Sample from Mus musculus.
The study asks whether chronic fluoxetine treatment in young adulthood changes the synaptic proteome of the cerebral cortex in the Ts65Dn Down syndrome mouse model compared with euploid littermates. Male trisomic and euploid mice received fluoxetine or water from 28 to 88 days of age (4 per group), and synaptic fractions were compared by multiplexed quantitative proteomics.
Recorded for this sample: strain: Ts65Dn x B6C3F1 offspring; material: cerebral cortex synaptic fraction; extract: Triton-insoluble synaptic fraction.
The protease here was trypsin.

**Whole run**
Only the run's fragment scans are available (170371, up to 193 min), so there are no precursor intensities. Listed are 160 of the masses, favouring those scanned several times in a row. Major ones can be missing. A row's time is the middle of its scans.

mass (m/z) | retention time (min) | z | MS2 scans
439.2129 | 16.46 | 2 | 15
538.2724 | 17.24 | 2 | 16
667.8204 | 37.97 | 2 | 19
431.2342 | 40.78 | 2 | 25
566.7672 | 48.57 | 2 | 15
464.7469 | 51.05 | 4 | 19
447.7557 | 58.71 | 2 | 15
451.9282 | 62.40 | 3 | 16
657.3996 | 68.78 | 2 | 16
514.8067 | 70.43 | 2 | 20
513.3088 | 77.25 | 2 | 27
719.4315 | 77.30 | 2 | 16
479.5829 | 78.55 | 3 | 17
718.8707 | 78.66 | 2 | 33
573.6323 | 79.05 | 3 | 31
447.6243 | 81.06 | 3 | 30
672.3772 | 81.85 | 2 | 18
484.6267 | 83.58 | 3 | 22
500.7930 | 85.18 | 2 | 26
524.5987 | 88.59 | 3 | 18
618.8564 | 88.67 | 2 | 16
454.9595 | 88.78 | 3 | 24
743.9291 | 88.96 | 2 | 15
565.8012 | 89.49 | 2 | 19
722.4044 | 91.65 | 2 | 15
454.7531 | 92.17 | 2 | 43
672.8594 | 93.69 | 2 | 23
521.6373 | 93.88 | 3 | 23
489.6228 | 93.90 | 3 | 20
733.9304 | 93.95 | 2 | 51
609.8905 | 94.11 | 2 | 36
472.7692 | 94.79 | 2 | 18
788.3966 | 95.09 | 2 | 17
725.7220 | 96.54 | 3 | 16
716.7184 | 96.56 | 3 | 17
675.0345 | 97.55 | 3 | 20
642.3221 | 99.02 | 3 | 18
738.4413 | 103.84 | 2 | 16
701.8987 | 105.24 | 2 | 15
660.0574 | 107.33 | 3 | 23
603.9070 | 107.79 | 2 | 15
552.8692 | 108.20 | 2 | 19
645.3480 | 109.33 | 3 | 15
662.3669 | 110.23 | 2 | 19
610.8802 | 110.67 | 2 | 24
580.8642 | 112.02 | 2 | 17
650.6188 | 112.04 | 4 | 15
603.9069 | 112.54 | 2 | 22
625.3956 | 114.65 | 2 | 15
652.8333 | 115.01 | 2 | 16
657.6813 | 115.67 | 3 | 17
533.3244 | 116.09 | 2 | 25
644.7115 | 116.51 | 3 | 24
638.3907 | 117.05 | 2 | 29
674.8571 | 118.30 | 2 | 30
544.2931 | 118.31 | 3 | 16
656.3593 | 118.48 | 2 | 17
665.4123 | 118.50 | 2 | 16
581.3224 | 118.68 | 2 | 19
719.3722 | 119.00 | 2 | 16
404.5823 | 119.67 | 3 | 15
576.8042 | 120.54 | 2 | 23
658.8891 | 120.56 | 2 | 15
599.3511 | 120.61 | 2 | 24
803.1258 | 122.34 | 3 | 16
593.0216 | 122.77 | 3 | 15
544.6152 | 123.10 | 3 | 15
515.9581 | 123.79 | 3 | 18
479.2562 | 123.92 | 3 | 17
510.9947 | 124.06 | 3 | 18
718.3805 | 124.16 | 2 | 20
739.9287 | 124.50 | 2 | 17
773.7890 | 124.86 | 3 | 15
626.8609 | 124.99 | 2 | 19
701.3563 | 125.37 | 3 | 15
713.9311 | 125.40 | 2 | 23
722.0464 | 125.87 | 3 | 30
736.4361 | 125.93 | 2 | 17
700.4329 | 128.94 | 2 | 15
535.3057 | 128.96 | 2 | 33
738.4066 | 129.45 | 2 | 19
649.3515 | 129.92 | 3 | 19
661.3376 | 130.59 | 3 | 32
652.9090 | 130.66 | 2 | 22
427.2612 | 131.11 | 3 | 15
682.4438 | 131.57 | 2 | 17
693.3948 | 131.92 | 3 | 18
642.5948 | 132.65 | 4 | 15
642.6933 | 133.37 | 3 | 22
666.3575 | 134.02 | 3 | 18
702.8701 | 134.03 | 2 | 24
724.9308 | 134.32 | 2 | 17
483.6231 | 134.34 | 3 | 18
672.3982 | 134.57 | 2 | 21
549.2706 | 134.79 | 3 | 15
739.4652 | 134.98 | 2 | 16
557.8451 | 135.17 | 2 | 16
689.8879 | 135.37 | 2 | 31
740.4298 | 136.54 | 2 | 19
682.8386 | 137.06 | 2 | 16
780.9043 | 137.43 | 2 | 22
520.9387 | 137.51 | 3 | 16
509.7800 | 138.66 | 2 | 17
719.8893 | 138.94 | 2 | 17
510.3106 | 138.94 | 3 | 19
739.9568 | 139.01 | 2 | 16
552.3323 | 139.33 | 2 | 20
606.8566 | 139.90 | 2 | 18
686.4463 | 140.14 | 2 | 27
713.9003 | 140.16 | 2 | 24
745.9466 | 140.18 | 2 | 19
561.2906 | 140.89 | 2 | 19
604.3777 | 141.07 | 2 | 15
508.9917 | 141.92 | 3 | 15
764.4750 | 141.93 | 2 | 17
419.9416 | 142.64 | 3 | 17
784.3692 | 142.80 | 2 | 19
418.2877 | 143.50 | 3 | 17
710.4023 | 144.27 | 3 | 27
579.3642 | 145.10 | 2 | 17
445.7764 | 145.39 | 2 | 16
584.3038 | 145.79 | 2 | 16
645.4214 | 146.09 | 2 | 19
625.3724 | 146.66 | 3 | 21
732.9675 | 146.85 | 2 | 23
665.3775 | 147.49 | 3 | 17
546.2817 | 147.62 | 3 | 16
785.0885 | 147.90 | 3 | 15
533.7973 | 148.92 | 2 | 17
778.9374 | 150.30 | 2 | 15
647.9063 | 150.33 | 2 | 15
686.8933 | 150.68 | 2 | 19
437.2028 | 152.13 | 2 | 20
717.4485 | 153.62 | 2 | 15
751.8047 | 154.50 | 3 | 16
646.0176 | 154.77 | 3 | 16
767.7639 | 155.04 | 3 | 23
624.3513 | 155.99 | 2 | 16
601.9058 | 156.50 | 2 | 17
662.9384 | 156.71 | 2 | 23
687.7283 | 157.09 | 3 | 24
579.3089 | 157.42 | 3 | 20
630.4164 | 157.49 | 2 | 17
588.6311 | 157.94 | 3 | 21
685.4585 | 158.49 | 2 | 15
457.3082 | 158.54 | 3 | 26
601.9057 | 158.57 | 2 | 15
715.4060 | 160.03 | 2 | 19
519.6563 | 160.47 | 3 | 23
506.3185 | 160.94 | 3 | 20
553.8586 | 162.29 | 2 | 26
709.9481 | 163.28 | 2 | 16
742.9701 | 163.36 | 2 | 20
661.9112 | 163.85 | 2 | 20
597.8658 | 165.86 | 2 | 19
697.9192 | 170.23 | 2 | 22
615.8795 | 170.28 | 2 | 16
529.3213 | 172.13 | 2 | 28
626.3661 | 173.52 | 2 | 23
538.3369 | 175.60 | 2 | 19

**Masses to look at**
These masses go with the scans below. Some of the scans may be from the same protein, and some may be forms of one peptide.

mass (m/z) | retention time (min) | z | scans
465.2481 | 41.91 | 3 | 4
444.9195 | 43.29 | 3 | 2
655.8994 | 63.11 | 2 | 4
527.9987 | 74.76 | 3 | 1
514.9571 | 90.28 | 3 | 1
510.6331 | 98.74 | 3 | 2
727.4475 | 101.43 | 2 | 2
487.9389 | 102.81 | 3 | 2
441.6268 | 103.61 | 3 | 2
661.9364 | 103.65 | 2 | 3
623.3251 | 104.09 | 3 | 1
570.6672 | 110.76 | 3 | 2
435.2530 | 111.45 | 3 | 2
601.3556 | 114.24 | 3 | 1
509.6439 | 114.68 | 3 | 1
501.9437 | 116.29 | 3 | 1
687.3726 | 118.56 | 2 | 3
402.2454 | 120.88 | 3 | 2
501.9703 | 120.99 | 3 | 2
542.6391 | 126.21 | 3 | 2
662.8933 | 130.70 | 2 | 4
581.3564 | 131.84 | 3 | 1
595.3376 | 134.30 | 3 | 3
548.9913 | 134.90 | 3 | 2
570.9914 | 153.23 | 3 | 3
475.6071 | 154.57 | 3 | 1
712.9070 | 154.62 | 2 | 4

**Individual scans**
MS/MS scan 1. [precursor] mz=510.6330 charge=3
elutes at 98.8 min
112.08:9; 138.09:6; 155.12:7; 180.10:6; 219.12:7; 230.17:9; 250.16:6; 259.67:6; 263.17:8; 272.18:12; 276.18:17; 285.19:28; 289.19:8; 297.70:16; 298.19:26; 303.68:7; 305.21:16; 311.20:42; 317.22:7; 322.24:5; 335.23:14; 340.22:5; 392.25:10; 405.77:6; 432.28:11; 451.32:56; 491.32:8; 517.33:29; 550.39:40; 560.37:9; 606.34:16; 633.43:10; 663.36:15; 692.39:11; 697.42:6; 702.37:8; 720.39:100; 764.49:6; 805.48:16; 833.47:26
Candidate sequences:
* (tmtpro)-SVDGGLM(ox)VK(tmtpro) 0.99
Source protein: Afadin (Afdn, Q9QZQ1)
Identified fragments: whole tag = 305.21; b1 = 392.25; y1 = 451.32; b2 = 491.32; y2 = 550.39; b3 = 606.34; y3-CH4SO = 633.43; b4 = 663.36; a5 = 692.39; y3 = 697.42; b5-H2O = 702.37; b5 = 720.39; a6 = 805.48; b6 = 833.47

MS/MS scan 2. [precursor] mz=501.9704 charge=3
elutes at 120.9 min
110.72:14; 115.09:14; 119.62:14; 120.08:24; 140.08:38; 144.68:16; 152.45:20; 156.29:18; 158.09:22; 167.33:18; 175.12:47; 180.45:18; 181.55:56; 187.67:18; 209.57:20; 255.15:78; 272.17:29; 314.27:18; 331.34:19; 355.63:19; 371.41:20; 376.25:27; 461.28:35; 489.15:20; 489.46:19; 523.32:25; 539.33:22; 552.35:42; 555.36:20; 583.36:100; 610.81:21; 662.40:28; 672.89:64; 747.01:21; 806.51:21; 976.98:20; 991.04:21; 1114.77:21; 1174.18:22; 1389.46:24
Candidate sequences:
* (tmtpro)-AFRLEPLTPR 0.99
Source protein: Sphingosine kinase 2 (Sphk2, Q9JIA7)
Identified fragments: F immonium = 120.08; y1-NH3 = 158.09; y1 = 175.12; y2-NH3 = 255.15; y2 = 272.17; b1 = 376.25; b5++ = 461.28; b2 = 523.32; y5 = 583.36; b3-NH3 = 662.40

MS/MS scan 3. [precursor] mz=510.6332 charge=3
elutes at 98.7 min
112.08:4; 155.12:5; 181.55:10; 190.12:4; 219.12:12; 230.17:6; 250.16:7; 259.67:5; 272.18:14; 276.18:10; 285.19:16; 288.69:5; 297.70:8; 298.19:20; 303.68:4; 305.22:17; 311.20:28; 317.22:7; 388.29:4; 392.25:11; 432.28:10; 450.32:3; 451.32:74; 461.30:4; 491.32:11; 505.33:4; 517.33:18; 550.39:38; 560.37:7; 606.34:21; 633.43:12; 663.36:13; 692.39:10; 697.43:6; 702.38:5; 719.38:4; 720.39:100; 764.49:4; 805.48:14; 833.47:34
The same precursor as scan 1 and at about the same time. Shared peaks include scan 1's b2, b3, b4, b5, b6, y1, y2 and y3.
Candidate sequences:
* (tmtpro)-SVDGGLM(ox)VK(tmtpro) 0.99
Source protein: Afadin (Afdn, Q9QZQ1)
Identified fragments: whole tag = 305.22; b1 = 392.25; y1 = 451.32; b2 = 491.32; y2 = 550.39; b3 = 606.34; y3-CH4SO = 633.43; b4 = 663.36; a5 = 692.39; y3 = 697.43; b5-H2O = 702.38; b5 = 720.39; a6 = 805.48; b6 = 833.47

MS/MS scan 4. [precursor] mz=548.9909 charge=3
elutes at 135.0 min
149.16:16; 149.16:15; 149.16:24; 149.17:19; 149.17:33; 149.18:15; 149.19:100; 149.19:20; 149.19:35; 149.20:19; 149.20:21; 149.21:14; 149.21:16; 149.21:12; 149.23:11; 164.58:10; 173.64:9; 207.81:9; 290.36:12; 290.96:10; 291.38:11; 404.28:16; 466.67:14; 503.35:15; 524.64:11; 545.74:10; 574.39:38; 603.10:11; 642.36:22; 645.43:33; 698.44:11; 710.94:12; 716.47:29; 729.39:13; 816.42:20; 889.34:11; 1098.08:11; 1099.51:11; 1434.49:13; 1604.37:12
Candidate sequences:
* (tmtpro)-VVAAALSSPVEAAR 0.99
Source protein: Putative gag-pol protein (gag-pol, A0A346I7J8)
Identified fragments: b1 = 404.28; b2 = 503.35; b3 = 574.39; y6 = 642.36; b4 = 645.43; b5 = 716.47; y7 = 729.39; y8 = 816.42

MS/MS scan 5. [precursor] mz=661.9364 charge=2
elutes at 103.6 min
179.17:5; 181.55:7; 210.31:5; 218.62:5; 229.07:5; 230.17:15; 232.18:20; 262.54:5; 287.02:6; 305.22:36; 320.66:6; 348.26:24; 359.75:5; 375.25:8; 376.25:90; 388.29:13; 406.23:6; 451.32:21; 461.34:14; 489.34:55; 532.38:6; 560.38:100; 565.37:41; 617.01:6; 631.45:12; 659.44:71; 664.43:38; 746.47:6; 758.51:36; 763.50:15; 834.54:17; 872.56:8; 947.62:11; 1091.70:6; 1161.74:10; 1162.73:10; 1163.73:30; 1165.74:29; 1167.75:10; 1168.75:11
Candidate sequences:
* (tmtpro)-AIAVVNK(tmtpro) 0.99
Source protein: Afadin (Afdn, Q9QZQ1)
Identified fragments: whole tag = 305.22; a1 = 348.26; b1 = 376.25; y1 = 451.32; a2 = 461.34; b2 = 489.34; a3 = 532.38; b3 = 560.38; y2 = 565.37; a4 = 631.45; b4 = 659.44; y3 = 664.43; y4-NH3 = 746.47; b5 = 758.51; y4 = 763.50; y5 = 834.54; b6 = 872.56; y6 = 947.62

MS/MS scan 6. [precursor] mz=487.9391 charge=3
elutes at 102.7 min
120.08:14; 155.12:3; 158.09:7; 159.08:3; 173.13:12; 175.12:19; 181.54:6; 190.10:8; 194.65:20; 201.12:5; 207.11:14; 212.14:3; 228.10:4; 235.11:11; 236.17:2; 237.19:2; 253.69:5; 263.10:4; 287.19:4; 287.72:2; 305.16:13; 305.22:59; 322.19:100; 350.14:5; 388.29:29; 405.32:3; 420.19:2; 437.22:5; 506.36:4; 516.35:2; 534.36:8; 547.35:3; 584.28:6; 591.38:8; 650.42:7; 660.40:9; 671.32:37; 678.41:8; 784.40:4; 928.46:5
Candidate sequences:
* K(tmtpro)TGSISFDFR 0.60
* (tmtpro)-KTGSISFDFR 0.40
Same sequence; the site is what is uncertain.
Source protein: Neurexin-1 (Nrxn1, Q9CS84)
Identified fragments, assuming the first: F immonium = 120.08; y1-NH3 = 158.09; int TG = 159.08; int SI-CO = 173.13; y1 = 175.12; int SI = 201.12; int SF-CO = 207.11; int SF = 235.11; int FD = 263.10; b3-H2O++ = 287.19; y2-NH3 = 305.16; whole tag = 305.22; y2 = 322.19; int SFD = 350.14; a1 = 405.32; y3-NH3 = 420.19; y3 = 437.22; a2 = 506.36; b2-H2O = 516.35; b2 = 534.36; y4 = 584.28; b3 = 591.38; a4 = 650.42; b4-H2O = 660.40; y5 = 671.32; b4 = 678.41; y6 = 784.40; y8 = 928.46

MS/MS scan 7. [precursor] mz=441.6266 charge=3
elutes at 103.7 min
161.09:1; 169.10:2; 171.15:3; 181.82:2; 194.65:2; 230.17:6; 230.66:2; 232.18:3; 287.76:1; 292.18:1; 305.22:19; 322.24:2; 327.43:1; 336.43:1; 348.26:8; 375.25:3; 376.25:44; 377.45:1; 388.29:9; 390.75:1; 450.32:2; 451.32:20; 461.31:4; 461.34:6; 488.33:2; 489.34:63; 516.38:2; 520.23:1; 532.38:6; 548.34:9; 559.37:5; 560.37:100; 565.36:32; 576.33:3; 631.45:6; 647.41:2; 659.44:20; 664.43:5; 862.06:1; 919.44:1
Same neutral mass as scan 5, at another charge and at about the same time. Shared peaks include that scan's b1, b2, b3, b4, y1, y2 and y3.
Candidate sequences:
* (tmtpro)-AIAVVNK(tmtpro) 0.99
Source protein: Afadin (Afdn, Q9QZQ1)
Identified fragments: whole tag = 305.22; a1 = 348.26; b1 = 376.25; y1 = 451.32; a2 = 461.34; b2 = 489.34; a3 = 532.38; y2-NH3 = 548.34; b3 = 560.37; y2 = 565.36; a4 = 631.45; y3-NH3 = 647.41; b4 = 659.44; y3 = 664.43

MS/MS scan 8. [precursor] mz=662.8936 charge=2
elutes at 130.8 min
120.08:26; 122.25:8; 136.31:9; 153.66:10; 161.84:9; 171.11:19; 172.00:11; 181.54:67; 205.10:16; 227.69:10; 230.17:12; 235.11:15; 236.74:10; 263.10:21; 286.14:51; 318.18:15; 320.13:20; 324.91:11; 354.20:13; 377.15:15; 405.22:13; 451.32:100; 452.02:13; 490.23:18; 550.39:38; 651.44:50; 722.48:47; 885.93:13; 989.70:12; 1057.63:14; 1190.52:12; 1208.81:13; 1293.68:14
Candidate sequences:
* IGDFGLATVK(tmtpro) 0.99
Source protein: Serine/threonine-protein kinase A-Raf (Araf, P04627) (or a close relative)
Identified fragments: F immonium = 120.08; b2 = 171.11; int FG = 205.10; int DF-CO = 235.11; int DF = 263.10; b3 = 286.14; int FGL = 318.18; int GDF = 320.13; int GDFG = 377.15; y1 = 451.32; b5 = 490.23; y2 = 550.39; y3 = 651.44; y4 = 722.48

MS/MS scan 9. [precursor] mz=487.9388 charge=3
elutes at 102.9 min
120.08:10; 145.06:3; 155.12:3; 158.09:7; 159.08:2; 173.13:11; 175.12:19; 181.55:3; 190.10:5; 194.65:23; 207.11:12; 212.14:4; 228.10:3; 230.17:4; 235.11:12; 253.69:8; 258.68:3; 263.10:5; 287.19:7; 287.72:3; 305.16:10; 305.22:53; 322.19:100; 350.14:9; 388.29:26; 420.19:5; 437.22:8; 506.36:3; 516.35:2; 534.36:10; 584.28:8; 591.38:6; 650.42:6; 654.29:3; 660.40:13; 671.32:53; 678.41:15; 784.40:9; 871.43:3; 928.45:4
Candidate sequences:
* K(tmtpro)TGSISFDFR 0.60
* (tmtpro)-KTGSISFDFR 0.40
Same sequence; the site is what is uncertain.
Source protein: Neurexin-1 (Nrxn1, Q9CS84)
Identified fragments, assuming the first: F immonium = 120.08; int GS = 145.06; y1-NH3 = 158.09; int TG = 159.08; y1 = 175.12; int SF-CO = 207.11; int SF = 235.11; b2-H2O++ = 258.68; int FD = 263.10; b3-H2O++ = 287.19; y2-NH3 = 305.16; whole tag = 305.22; y2 = 322.19; int SFD = 350.14; y3-NH3 = 420.19; y3 = 437.22; a2 = 506.36; b2-H2O = 516.35; b2 = 534.36; y4 = 584.28; b3 = 591.38; a4 = 650.42; y5-NH3 = 654.29; b4-H2O = 660.40; y5 = 671.32; b4 = 678.41; y6 = 784.40; y7 = 871.43; y8 = 928.45

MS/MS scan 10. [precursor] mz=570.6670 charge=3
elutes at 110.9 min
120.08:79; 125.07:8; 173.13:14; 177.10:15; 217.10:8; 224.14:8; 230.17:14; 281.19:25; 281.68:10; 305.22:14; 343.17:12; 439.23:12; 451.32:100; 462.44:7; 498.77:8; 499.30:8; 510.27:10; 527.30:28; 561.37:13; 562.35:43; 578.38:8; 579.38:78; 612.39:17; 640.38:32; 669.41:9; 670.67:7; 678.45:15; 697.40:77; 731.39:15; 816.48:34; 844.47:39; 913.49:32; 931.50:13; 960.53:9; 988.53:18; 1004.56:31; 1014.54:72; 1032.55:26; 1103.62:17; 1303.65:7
Candidate sequences:
* ADRLAIGFSTVQK(tmtpro) 0.99
Source protein: Neurexin-1 (Nrxn1, Q9CS84)
Identified fragments: F immonium = 120.08; y2-NH3++ = 281.68; whole tag = 305.22; b3 = 343.17; b4-NH3 = 439.23; y1 = 451.32; a5 = 499.30; b5-NH3 = 510.27; b5 = 527.30; y2-H2O = 561.37; y2-NH3 = 562.35; y2 = 579.38; a6 = 612.39; b6 = 640.38; a7 = 669.41; y3 = 678.45; b7 = 697.40; a8 = 816.48; b8 = 844.47; b9-H2O = 913.49; b9 = 931.50; a10 = 1004.56; b10-H2O = 1014.54; b10 = 1032.55

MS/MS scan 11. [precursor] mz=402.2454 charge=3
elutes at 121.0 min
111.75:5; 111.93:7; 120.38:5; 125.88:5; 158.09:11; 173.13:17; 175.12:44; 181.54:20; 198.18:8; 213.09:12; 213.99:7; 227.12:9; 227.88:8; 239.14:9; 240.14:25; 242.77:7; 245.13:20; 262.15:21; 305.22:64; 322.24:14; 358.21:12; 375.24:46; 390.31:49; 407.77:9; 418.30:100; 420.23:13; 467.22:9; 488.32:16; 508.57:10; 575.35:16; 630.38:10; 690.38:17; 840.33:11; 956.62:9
Candidate sequences:
* (tmtpro)-IPDSIISR 0.99
Source protein: Gephyrin (Gphn, Q8BUV3)
Identified fragments: y1-NH3 = 158.09; y1 = 175.12; int PD = 213.09; y2-NH3 = 245.13; y2 = 262.15; whole tag = 305.22; y3-NH3 = 358.21; y3 = 375.24; a1 = 390.31; b1 = 418.30; y4 = 488.32; y5 = 575.35; b3 = 630.38; y6 = 690.38

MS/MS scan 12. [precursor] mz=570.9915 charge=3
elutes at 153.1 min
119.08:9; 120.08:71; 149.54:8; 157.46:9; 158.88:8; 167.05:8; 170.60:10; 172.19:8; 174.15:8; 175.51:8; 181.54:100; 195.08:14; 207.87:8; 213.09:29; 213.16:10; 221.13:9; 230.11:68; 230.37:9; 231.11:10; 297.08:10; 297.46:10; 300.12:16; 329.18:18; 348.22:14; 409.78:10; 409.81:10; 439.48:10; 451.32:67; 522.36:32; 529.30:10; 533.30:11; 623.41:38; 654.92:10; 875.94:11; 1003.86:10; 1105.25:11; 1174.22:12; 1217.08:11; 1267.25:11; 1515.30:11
Candidate sequences:
* TQVLSPDSLFTAK(tmtpro) 0.99
Source protein: Afadin (Afdn, Q9QZQ1)
Identified fragments: F immonium = 120.08; b2-NH3 = 213.09; int VL = 213.16; b2 = 230.11; int SPD = 300.12; b3 = 329.18; y1 = 451.32; y2 = 522.36; b5 = 529.30; y3 = 623.41

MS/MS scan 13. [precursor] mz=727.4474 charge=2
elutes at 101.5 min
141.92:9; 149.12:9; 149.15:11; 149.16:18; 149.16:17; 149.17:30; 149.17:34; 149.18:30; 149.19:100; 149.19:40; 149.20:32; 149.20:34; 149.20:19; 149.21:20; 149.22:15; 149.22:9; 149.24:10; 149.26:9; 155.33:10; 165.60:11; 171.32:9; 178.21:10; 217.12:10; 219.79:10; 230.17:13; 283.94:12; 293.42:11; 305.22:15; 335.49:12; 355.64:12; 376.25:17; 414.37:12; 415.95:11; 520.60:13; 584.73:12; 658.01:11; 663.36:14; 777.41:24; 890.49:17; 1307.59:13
Candidate sequences:
* (tmtpro)-ATADNLIK(tmtpro) 0.90
Source protein: Enoyl-CoA delta isomerase 1, mitochondrial (Eci1, P42125)
Identified fragments: whole tag = 305.22; b1 = 376.25; b4 = 663.36; b5 = 777.41; b6 = 890.49

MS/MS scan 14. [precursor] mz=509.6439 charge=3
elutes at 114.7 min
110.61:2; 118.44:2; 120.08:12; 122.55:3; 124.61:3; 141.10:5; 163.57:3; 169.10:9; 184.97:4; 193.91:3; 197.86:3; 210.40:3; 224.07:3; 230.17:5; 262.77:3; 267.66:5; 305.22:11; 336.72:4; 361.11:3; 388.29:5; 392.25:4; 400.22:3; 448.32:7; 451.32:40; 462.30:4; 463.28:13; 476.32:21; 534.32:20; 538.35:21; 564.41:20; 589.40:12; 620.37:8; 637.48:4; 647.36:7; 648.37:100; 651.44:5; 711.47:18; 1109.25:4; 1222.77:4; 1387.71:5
Candidate sequences:
* (tmtpro)-SAANPAFLK(tmtpro) 0.99
Source protein: Nuclear pore complex protein Nup88 (Nup88, Q8CEC0)
Identified fragments: F immonium = 120.08; int PA-CO = 141.10; int PA = 169.10; whole tag = 305.22; b1 = 392.25; y1 = 451.32; b2 = 463.28; b3 = 534.32; y2 = 564.41; a4 = 620.37; b4 = 648.37; y3 = 711.47

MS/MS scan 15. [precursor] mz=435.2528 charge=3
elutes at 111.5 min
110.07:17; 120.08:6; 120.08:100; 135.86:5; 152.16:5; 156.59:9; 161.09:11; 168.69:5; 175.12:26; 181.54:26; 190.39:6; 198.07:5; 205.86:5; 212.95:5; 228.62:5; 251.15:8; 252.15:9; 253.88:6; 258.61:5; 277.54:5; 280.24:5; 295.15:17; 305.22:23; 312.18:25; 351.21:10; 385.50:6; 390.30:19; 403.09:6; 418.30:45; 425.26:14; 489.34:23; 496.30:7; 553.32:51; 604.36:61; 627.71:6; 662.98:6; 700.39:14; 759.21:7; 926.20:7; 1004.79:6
Candidate sequences:
* (tmtpro)-LADFGALHR 0.99
Source protein: Threonine--tRNA ligase, mitochondrial (Tars2, Q3UQ84)
Identified fragments: H immonium = 110.07; F immonium = 120.08; y2++ = 156.59; y1 = 175.12; int LH = 251.15; y2-NH3 = 295.15; whole tag = 305.22; y2 = 312.18; a1 = 390.30; b1 = 418.30; y3 = 425.26; b2 = 489.34; y4 = 496.30; y5 = 553.32; b3 = 604.36; y6 = 700.39

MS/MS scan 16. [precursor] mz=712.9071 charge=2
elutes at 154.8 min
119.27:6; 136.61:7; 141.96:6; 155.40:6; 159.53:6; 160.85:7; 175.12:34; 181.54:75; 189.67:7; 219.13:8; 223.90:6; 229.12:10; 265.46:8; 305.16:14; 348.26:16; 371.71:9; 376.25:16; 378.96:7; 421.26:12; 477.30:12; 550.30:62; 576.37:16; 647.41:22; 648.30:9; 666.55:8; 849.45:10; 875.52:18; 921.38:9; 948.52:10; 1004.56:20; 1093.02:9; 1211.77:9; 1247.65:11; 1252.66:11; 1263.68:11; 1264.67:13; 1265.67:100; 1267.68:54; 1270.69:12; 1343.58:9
Candidate sequences:
* (tmtpro)-ATVALDEVFR 0.99
Source protein: Rab11 family-interacting protein 5 (Rab11fip5, Q8R361)
Identified fragments: y1 = 175.12; y2-NH3 = 305.16; a1 = 348.26; b1 = 376.25; y3 = 421.26; b2 = 477.30; y4 = 550.30; b3 = 576.37; b4 = 647.41; y5-NH3 = 648.30; y7 = 849.45; b6 = 875.52; y8 = 948.52; b7 = 1004.56

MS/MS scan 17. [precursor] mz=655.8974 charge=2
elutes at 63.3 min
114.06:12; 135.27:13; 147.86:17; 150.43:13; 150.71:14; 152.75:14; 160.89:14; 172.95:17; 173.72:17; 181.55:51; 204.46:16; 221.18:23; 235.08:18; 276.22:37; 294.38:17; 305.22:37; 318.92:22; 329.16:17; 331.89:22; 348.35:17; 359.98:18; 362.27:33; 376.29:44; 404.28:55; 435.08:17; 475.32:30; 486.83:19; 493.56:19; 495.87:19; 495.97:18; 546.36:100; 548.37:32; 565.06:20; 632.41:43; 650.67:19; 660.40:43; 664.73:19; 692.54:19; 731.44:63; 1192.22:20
Candidate sequences: no confident match

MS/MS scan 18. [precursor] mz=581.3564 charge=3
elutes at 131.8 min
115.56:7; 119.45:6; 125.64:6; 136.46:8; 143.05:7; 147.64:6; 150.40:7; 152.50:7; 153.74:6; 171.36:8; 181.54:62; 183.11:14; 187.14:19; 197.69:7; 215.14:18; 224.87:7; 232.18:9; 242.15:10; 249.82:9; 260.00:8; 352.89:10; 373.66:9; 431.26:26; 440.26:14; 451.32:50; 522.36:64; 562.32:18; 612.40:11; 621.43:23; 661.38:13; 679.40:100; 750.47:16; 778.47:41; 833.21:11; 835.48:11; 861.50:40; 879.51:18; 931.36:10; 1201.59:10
Candidate sequences:
* (tmtpro)-TSSVVTLEVAK(tmtpro) 0.99
Source protein: Afadin (Afdn, Q9QZQ1)
Identified fragments: int TL-CO = 187.14; int TL = 215.14; y1 = 451.32; y2 = 522.36; b3-H2O = 562.32; y3 = 621.43; b4-H2O = 661.38; b4 = 679.40; y4 = 750.47; b5 = 778.47; b6-H2O = 861.50; b6 = 879.51

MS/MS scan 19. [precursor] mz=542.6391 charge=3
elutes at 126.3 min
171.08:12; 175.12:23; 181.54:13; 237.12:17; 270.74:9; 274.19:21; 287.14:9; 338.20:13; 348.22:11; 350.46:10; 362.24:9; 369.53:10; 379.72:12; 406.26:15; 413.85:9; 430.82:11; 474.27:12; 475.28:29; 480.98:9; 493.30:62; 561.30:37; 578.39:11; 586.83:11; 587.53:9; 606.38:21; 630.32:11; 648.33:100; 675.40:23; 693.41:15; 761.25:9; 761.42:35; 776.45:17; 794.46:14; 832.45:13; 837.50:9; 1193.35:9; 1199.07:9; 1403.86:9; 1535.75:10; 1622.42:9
Candidate sequences:
* (tmtpro)-TSLSTALSSGLER 0.99
Source protein: Rab11 family-interacting protein 5 (Rab11fip5, Q8R361)
Identified fragments: y1 = 175.12; y2-NH3 = 287.14; b1 = 406.26; y4 = 474.27; b2-H2O = 475.28; b2 = 493.30; y5 = 561.30; a3 = 578.39; b3 = 606.38; y6-H2O = 630.32; y6 = 648.33; b4-H2O = 675.40; b4 = 693.41; y7 = 761.42; b5-H2O = 776.45; b5 = 794.46; y8 = 832.45

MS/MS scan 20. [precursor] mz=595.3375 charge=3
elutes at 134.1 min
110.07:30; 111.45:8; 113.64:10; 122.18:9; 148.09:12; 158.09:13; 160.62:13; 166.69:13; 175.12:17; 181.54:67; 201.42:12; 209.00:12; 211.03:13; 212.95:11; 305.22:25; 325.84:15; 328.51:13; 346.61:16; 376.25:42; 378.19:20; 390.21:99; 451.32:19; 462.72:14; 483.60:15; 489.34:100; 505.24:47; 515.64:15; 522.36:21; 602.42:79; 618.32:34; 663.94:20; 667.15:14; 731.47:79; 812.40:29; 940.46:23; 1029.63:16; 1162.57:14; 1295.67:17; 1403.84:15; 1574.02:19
Candidate sequences:
* (tmtpro)-ALLELQGHLDGASR 0.99
Source protein: Rab11 family-interacting protein 5 (Rab11fip5, Q8R361)
Identified fragments: H immonium = 110.07; y1-NH3 = 158.09; y1 = 175.12; whole tag = 305.22; b1 = 376.25; y7++ = 378.19; y4 = 390.21; b2 = 489.34; y5 = 505.24; b3 = 602.42; y6 = 618.32; b4 = 731.47; y8 = 812.40; y9 = 940.46; b7 = 1029.63; y12 = 1295.67

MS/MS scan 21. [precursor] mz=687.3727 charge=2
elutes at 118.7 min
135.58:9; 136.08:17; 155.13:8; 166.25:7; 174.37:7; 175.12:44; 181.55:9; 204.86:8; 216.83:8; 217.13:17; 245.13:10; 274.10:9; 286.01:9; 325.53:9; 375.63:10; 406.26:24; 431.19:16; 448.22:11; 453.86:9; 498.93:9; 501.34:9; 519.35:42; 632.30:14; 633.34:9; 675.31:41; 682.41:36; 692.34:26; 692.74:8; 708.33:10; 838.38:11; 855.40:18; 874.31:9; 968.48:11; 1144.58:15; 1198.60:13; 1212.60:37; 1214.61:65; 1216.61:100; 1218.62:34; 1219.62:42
Candidate sequences:
* (tmtpro)-TLYPFSGER 0.99
Source protein: Growth arrest-specific protein 7 (Gas7, F6QB26)
Identified fragments: Y immonium = 136.08; y1 = 175.12; int SGE = 274.10; b1 = 406.26; y4-NH3 = 431.19; y4 = 448.22; b2-H2O = 501.34; b2 = 519.35; y6-NH3 = 675.31; b3 = 682.41; y6 = 692.34; y7-NH3 = 838.38; y7 = 855.40; y8 = 968.48

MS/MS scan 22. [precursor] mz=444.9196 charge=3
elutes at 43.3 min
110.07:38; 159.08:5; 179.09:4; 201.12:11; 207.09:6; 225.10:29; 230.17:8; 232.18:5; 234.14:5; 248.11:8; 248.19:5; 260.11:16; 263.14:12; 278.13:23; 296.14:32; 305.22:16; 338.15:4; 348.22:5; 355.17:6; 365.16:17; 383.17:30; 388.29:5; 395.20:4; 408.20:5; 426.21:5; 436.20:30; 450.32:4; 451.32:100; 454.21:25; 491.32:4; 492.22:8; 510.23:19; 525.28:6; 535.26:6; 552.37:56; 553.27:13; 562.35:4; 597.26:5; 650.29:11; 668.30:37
Candidate sequences:
* ASHSAVDITK(tmtpro) 0.99
Source protein: Gephyrin (Gphn, Q8BUV3)
Identified fragments: H immonium = 110.07; b2 = 159.08; int SH-H2O = 207.09; int SH = 225.10; b3-H2O = 278.13; b3 = 296.14; whole tag = 305.22; a4 = 355.17; b4-H2O = 365.16; b4 = 383.17; int HSAV = 395.20; a5 = 426.21; b5-H2O = 436.20; y1 = 451.32; b5 = 454.21; a6 = 525.28; b6-H2O = 535.26; y2 = 552.37; b6 = 553.27; b7-H2O = 650.29; b7 = 668.30

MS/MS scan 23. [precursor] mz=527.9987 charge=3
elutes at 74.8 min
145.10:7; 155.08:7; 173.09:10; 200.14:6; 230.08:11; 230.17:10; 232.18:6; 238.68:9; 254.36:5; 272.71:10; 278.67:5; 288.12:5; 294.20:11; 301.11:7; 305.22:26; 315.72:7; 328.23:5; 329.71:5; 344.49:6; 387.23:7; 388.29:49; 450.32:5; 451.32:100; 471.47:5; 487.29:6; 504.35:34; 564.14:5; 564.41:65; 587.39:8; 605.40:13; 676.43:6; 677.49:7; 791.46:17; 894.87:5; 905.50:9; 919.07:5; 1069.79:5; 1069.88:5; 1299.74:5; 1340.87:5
Relative to scan 13, the neutral mass is about 128.09 Da heavier. Moved by the same mass: that scan's b1 to 504.35 (b2 here), b4 to 791.46 (b5 here), b5 to 905.50 (b6 here).
Candidate sequences:
* K(tmtpro)ATADNLIK(tmtpro) 0.95
Source protein: Enoyl-CoA delta isomerase 1, mitochondrial (Eci1, P42125)
Identified fragments: int AT-CO = 145.10; int AT-H2O = 155.08; int AT = 173.09; int DN = 230.08; int TAD = 288.12; b3-H2O++ = 294.20; int ADN = 301.11; whole tag = 305.22; b4-H2O++ = 329.71; b5-H2O++ = 387.23; y1 = 451.32; b2 = 504.35; y2 = 564.41; b3-H2O = 587.39; b3 = 605.40; b4 = 676.43; y3 = 677.49; b5 = 791.46; b6 = 905.50

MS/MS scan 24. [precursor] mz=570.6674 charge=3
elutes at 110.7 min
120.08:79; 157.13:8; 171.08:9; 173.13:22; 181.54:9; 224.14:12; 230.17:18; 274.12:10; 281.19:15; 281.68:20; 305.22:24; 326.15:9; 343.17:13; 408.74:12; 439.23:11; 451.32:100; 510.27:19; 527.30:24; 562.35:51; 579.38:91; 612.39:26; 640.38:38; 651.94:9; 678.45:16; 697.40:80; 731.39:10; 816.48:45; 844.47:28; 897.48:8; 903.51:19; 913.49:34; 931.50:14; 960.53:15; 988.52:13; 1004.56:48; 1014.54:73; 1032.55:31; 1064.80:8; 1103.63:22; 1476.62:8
The same precursor as scan 10 and at about the same time. The peaks in common include scan 10's b6, b7, b8, b9, b10, y1, y2 and y3.
Candidate sequences:
* ADRLAIGFSTVQK(tmtpro) 0.99
Source protein: Neurexin-1 (Nrxn1, Q9CS84)
Identified fragments: F immonium = 120.08; y2-NH3++ = 281.68; whole tag = 305.22; b3-NH3 = 326.15; b3 = 343.17; b4-NH3 = 439.23; y1 = 451.32; b5-NH3 = 510.27; b5 = 527.30; y2-NH3 = 562.35; y2 = 579.38; a6 = 612.39; b6 = 640.38; y3 = 678.45; b7 = 697.40; a8 = 816.48; b8 = 844.47; a9 = 903.51; b9-H2O = 913.49; b9 = 931.50; a10 = 1004.56; b10-H2O = 1014.54; b10 = 1032.55

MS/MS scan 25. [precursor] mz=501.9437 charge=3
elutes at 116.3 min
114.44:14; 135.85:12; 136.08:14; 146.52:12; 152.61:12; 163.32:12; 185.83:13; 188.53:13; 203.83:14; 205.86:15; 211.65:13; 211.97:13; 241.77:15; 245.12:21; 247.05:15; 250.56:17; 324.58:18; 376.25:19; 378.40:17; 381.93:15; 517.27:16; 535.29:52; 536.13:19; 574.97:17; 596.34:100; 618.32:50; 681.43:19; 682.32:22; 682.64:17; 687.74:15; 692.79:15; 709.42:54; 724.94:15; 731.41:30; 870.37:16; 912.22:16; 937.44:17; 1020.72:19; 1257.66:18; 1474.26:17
Candidate sequences:
* (tmtpro)-AYGILM(ox)ATTSR 0.99
Source protein: Neurexin-1 (Nrxn1, Q9CS84)
Identified fragments: Y immonium = 136.08; y2-NH3 = 245.12; b1 = 376.25; y5-H2O = 517.27; y5 = 535.29; b3 = 596.34; y6-CH4SO = 618.32; a4 = 681.43; y6 = 682.32; b4 = 709.42; y7-CH4SO = 731.41

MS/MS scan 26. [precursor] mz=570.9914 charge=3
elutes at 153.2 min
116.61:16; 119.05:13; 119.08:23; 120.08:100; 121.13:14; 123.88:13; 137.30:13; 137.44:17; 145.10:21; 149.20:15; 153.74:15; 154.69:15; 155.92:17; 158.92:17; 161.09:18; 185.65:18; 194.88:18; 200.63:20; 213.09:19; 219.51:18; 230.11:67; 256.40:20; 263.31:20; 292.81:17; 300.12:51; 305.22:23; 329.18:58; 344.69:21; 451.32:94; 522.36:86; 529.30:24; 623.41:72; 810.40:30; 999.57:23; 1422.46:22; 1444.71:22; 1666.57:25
Same precursor as scan 12 and at about the same time. The peaks in common include scan 12's b2, b3, b5, y1, y2 and y3.
Candidate sequences:
* TQVLSPDSLFTAK(tmtpro) 0.99
Source protein: Afadin (Afdn, Q9QZQ1)
Identified fragments: F immonium = 120.08; b2-NH3 = 213.09; b2 = 230.11; int SPD = 300.12; whole tag = 305.22; b3 = 329.18; y1 = 451.32; y2 = 522.36; b5 = 529.30; y3 = 623.41; b8-H2O = 810.40

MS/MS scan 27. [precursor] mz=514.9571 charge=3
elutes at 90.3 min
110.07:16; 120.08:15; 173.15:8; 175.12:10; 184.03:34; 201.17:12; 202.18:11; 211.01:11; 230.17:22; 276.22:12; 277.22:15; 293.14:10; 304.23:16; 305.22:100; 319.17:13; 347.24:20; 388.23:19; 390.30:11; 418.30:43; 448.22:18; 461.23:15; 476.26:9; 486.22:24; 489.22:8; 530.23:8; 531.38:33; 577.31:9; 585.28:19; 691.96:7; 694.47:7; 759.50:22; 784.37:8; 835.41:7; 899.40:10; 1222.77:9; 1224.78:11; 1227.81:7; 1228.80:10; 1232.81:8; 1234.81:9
Candidate sequences:
* (tmtpro)-ILLDAQHESGR 0.99
Source protein: BCL2/adenovirus E1B 19 kDa protein-interacting protein 3 (Bnip3, O55003)
Identified fragments: H immonium = 110.07; y1 = 175.12; y5++ = 293.14; whole tag = 305.22; y3 = 319.17; a1 = 390.30; b1 = 418.30; y4 = 448.22; b2 = 531.38; y5 = 585.28; b4 = 759.50; y7 = 784.37; y8 = 899.40

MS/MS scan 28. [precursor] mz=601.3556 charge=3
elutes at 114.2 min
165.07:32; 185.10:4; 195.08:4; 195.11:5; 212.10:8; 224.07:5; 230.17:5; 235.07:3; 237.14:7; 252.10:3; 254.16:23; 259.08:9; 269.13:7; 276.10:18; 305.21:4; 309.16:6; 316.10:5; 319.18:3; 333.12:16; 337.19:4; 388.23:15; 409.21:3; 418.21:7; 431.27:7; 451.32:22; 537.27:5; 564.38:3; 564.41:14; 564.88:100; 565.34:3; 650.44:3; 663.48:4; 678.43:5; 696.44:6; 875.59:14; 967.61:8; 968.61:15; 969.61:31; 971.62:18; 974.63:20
Candidate sequences:
* M(ox)QGILDPRPTIIK(tmtpro) 0.99
Source protein: Gephyrin (Gphn, Q8BUV3)
Identified fragments: b2-CH4SO = 212.10; int PR = 254.16; b2-NH3 = 259.08; b3-CH4SO = 269.13; b2 = 276.10; whole tag = 305.21; b3-NH3 = 316.10; b3 = 333.12; y1 = 451.32; y2 = 564.41; y7++ = 564.88; int PRPTI = 565.34; int PRPTII = 678.43; y5 = 875.59

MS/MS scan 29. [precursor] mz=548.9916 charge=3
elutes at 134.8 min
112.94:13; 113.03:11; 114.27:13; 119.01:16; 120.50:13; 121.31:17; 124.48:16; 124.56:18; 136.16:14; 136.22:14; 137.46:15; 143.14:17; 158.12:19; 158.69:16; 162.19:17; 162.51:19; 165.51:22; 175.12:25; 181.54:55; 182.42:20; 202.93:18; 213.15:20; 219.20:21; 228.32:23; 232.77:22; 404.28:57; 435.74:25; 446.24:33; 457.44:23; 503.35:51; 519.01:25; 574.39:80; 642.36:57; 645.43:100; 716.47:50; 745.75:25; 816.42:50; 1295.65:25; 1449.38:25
Same precursor as scan 4 and at about the same time. Shared peaks include that scan's b1, b2, b3, b4, b5, y6 and y8.
Candidate sequences:
* (tmtpro)-VVAAALSSPVEAAR 0.99
Source protein: Putative gag-pol protein (gag-pol, A0A346I7J8)
Identified fragments: y1 = 175.12; b1 = 404.28; y4 = 446.24; b2 = 503.35; b3 = 574.39; y6 = 642.36; b4 = 645.43; b5 = 716.47; y8 = 816.42

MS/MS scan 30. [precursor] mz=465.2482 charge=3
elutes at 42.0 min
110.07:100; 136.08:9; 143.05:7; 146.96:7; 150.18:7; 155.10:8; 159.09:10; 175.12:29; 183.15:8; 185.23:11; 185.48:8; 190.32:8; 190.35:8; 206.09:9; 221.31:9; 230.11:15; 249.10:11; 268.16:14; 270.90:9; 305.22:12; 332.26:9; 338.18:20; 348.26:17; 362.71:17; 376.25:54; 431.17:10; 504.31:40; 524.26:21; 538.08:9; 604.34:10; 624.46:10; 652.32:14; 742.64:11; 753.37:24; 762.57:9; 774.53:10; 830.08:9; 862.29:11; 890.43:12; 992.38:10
Candidate sequences:
* (tmtpro)-AQHTQWYR 0.99
Source protein: Rab11 family-interacting protein 5 (Rab11fip5, Q8R361)
Identified fragments: H immonium = 110.07; Y immonium = 136.08; W immonium = 159.09; y1 = 175.12; int TQ = 230.11; whole tag = 305.22; y2 = 338.18; a1 = 348.26; b4-H2O++ = 362.71; b1 = 376.25; b2 = 504.31; y3 = 524.26; y4 = 652.32; y5 = 753.37; y6 = 890.43

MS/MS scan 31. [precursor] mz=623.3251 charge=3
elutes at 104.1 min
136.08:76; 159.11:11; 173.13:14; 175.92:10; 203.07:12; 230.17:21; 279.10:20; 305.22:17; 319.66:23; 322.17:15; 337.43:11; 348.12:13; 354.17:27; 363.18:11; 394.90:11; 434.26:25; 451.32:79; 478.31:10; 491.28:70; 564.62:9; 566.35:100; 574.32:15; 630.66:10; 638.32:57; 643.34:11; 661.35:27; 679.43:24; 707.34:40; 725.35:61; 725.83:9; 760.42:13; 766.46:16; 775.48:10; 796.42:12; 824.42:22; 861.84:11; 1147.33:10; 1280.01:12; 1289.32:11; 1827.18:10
Candidate sequences:
* (tmtpro)-EGM(ox)SVYDSLDK(tmtpro) 0.99
Source protein: Serine/threonine-protein kinase A-Raf (Araf, P04627)
Identified fragments: Y immonium = 136.08; int DS = 203.07; int YD = 279.10; whole tag = 305.22; b1 = 434.26; y1 = 451.32; b2 = 491.28; y2 = 566.35; b3-CH4SO = 574.32; b3 = 638.32; b4-CH4SO = 661.35; y3 = 679.43; b4-H2O = 707.34; b4 = 725.35; b5-CH4SO = 760.42; y4 = 766.46; a5 = 796.42; b5 = 824.42

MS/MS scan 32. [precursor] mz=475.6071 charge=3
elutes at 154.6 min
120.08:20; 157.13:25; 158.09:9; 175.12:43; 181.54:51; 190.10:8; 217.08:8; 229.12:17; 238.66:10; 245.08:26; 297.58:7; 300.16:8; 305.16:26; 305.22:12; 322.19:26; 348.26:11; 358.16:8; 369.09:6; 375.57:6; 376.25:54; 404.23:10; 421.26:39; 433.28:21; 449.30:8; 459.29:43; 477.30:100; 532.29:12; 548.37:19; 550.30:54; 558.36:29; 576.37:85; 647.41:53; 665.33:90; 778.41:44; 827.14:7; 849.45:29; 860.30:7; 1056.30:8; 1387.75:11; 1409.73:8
Same neutral mass as scan 16, in a different charge state and at about the same time. Shared peaks include that scan's b1, b2, b3, b4, y1, y3, y4 and y7.
Candidate sequences:
* (tmtpro)-ATVALDEVFR 0.99
Source protein: Rab11 family-interacting protein 5 (Rab11fip5, Q8R361)
Identified fragments: F immonium = 120.08; y1-NH3 = 158.09; y1 = 175.12; int DE-CO = 217.08; int LD = 229.12; int DE = 245.08; int ALD = 300.16; y2-NH3 = 305.16; whole tag = 305.22; y2 = 322.19; a1 = 348.26; int LDE = 358.16; b1 = 376.25; y3-NH3 = 404.23; y3 = 421.26; a2 = 449.30; b2-H2O = 459.29; b2 = 477.30; y4-H2O = 532.29; a3 = 548.37; y4 = 550.30; b3-H2O = 558.36; b3 = 576.37; b4 = 647.41; y5 = 665.33; y6 = 778.41; y7 = 849.45

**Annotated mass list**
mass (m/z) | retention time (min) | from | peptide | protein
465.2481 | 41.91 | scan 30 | (tmtpro)-AQHTQWYR | Rab11fip5
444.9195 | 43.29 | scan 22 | ASHSAVDITK(tmtpro) | Gphn
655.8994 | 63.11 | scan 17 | unlabelled | -
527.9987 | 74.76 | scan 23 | K(tmtpro)ATADNLIK(tmtpro) | Eci1
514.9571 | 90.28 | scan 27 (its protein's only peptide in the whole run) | (tmtpro)-ILLDAQHESGR | Bnip3 (rests on one peptide)
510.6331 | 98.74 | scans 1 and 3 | (tmtpro)-SVDGGLM(ox)VK(tmtpro) | Afdn
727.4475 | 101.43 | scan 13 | (tmtpro)-ATADNLIK(tmtpro) | Eci1
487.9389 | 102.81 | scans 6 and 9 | K(tmtpro)TGSISFDFR (site uncertain) | Nrxn1
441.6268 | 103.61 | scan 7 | (tmtpro)-AIAVVNK(tmtpro) | Afdn
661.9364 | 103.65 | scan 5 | (tmtpro)-AIAVVNK(tmtpro) | Afdn
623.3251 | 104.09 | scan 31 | (tmtpro)-EGM(ox)SVYDSLDK(tmtpro) | Araf
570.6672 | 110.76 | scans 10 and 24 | ADRLAIGFSTVQK(tmtpro) | Nrxn1
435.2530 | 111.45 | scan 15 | (tmtpro)-LADFGALHR | Tars2
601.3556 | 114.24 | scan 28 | M(ox)QGILDPRPTIIK(tmtpro) | Gphn
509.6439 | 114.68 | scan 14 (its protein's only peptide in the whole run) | (tmtpro)-SAANPAFLK(tmtpro) | Nup88 (rests on one peptide)
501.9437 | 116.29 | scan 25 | (tmtpro)-AYGILM(ox)ATTSR | Nrxn1
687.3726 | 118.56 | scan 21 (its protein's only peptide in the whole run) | (tmtpro)-TLYPFSGER | Gas7 (rests on one peptide)
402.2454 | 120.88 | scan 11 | (tmtpro)-IPDSIISR | Gphn
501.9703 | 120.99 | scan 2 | (tmtpro)-AFRLEPLTPR | Sphk2
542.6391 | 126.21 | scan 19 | (tmtpro)-TSLSTALSSGLER | Rab11fip5
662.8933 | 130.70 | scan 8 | IGDFGLATVK(tmtpro) | Araf (or a close relative)
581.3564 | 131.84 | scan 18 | (tmtpro)-TSSVVTLEVAK(tmtpro) | Afdn
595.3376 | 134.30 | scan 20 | (tmtpro)-ALLELQGHLDGASR | Rab11fip5
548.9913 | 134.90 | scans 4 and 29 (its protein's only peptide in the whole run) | (tmtpro)-VVAAALSSPVEAAR | gag-pol (rests on one peptide)
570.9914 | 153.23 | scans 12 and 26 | TQVLSPDSLFTAK(tmtpro) | Afdn
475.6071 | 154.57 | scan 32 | (tmtpro)-ATVALDEVFR | Rab11fip5
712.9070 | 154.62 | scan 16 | (tmtpro)-ATVALDEVFR | Rab11fip5

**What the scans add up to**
- Scans 1, 3, 5, 7, 12, 18 and 26: 4 peptides of Afadin (Afdn, Q9QZQ1). These scans cover residues 512-520, 663-669, 1081-1091 and 1715-1727 of its 1820 residues.
- Scans 6, 9, 10, 24 and 25: 3 peptides of Neurexin-1 (Nrxn1, Q9CS84). These scans cover residues 507-516, 758-768 and 1156-1168 of its 1514 residues.
- Scans 8 and 31: 2 peptides of Serine/threonine-protein kinase A-Raf (Araf, P04627). These scans cover residues 37-47 and 443-452 of its 604 residues. 1 of the peptides could also come from a close relative.
- Scans 11, 22 and 28: 3 peptides of Gephyrin (Gphn, Q8BUV3). These scans cover residues 244-251, 335-344 and 679-691 of its 769 residues.
- Scans 13 and 23: 2 peptides of Enoyl-CoA delta isomerase 1, mitochondrial (Eci1, P42125). These scans cover residues 247-255 of its 289 residues.
- Scans 16, 19, 20, 30 and 32: 4 peptides of Rab11 family-interacting protein 5 (Rab11fip5, Q8R361). These scans cover residues 127-136, 140-147, 320-333 and 538-550 of its 645 residues.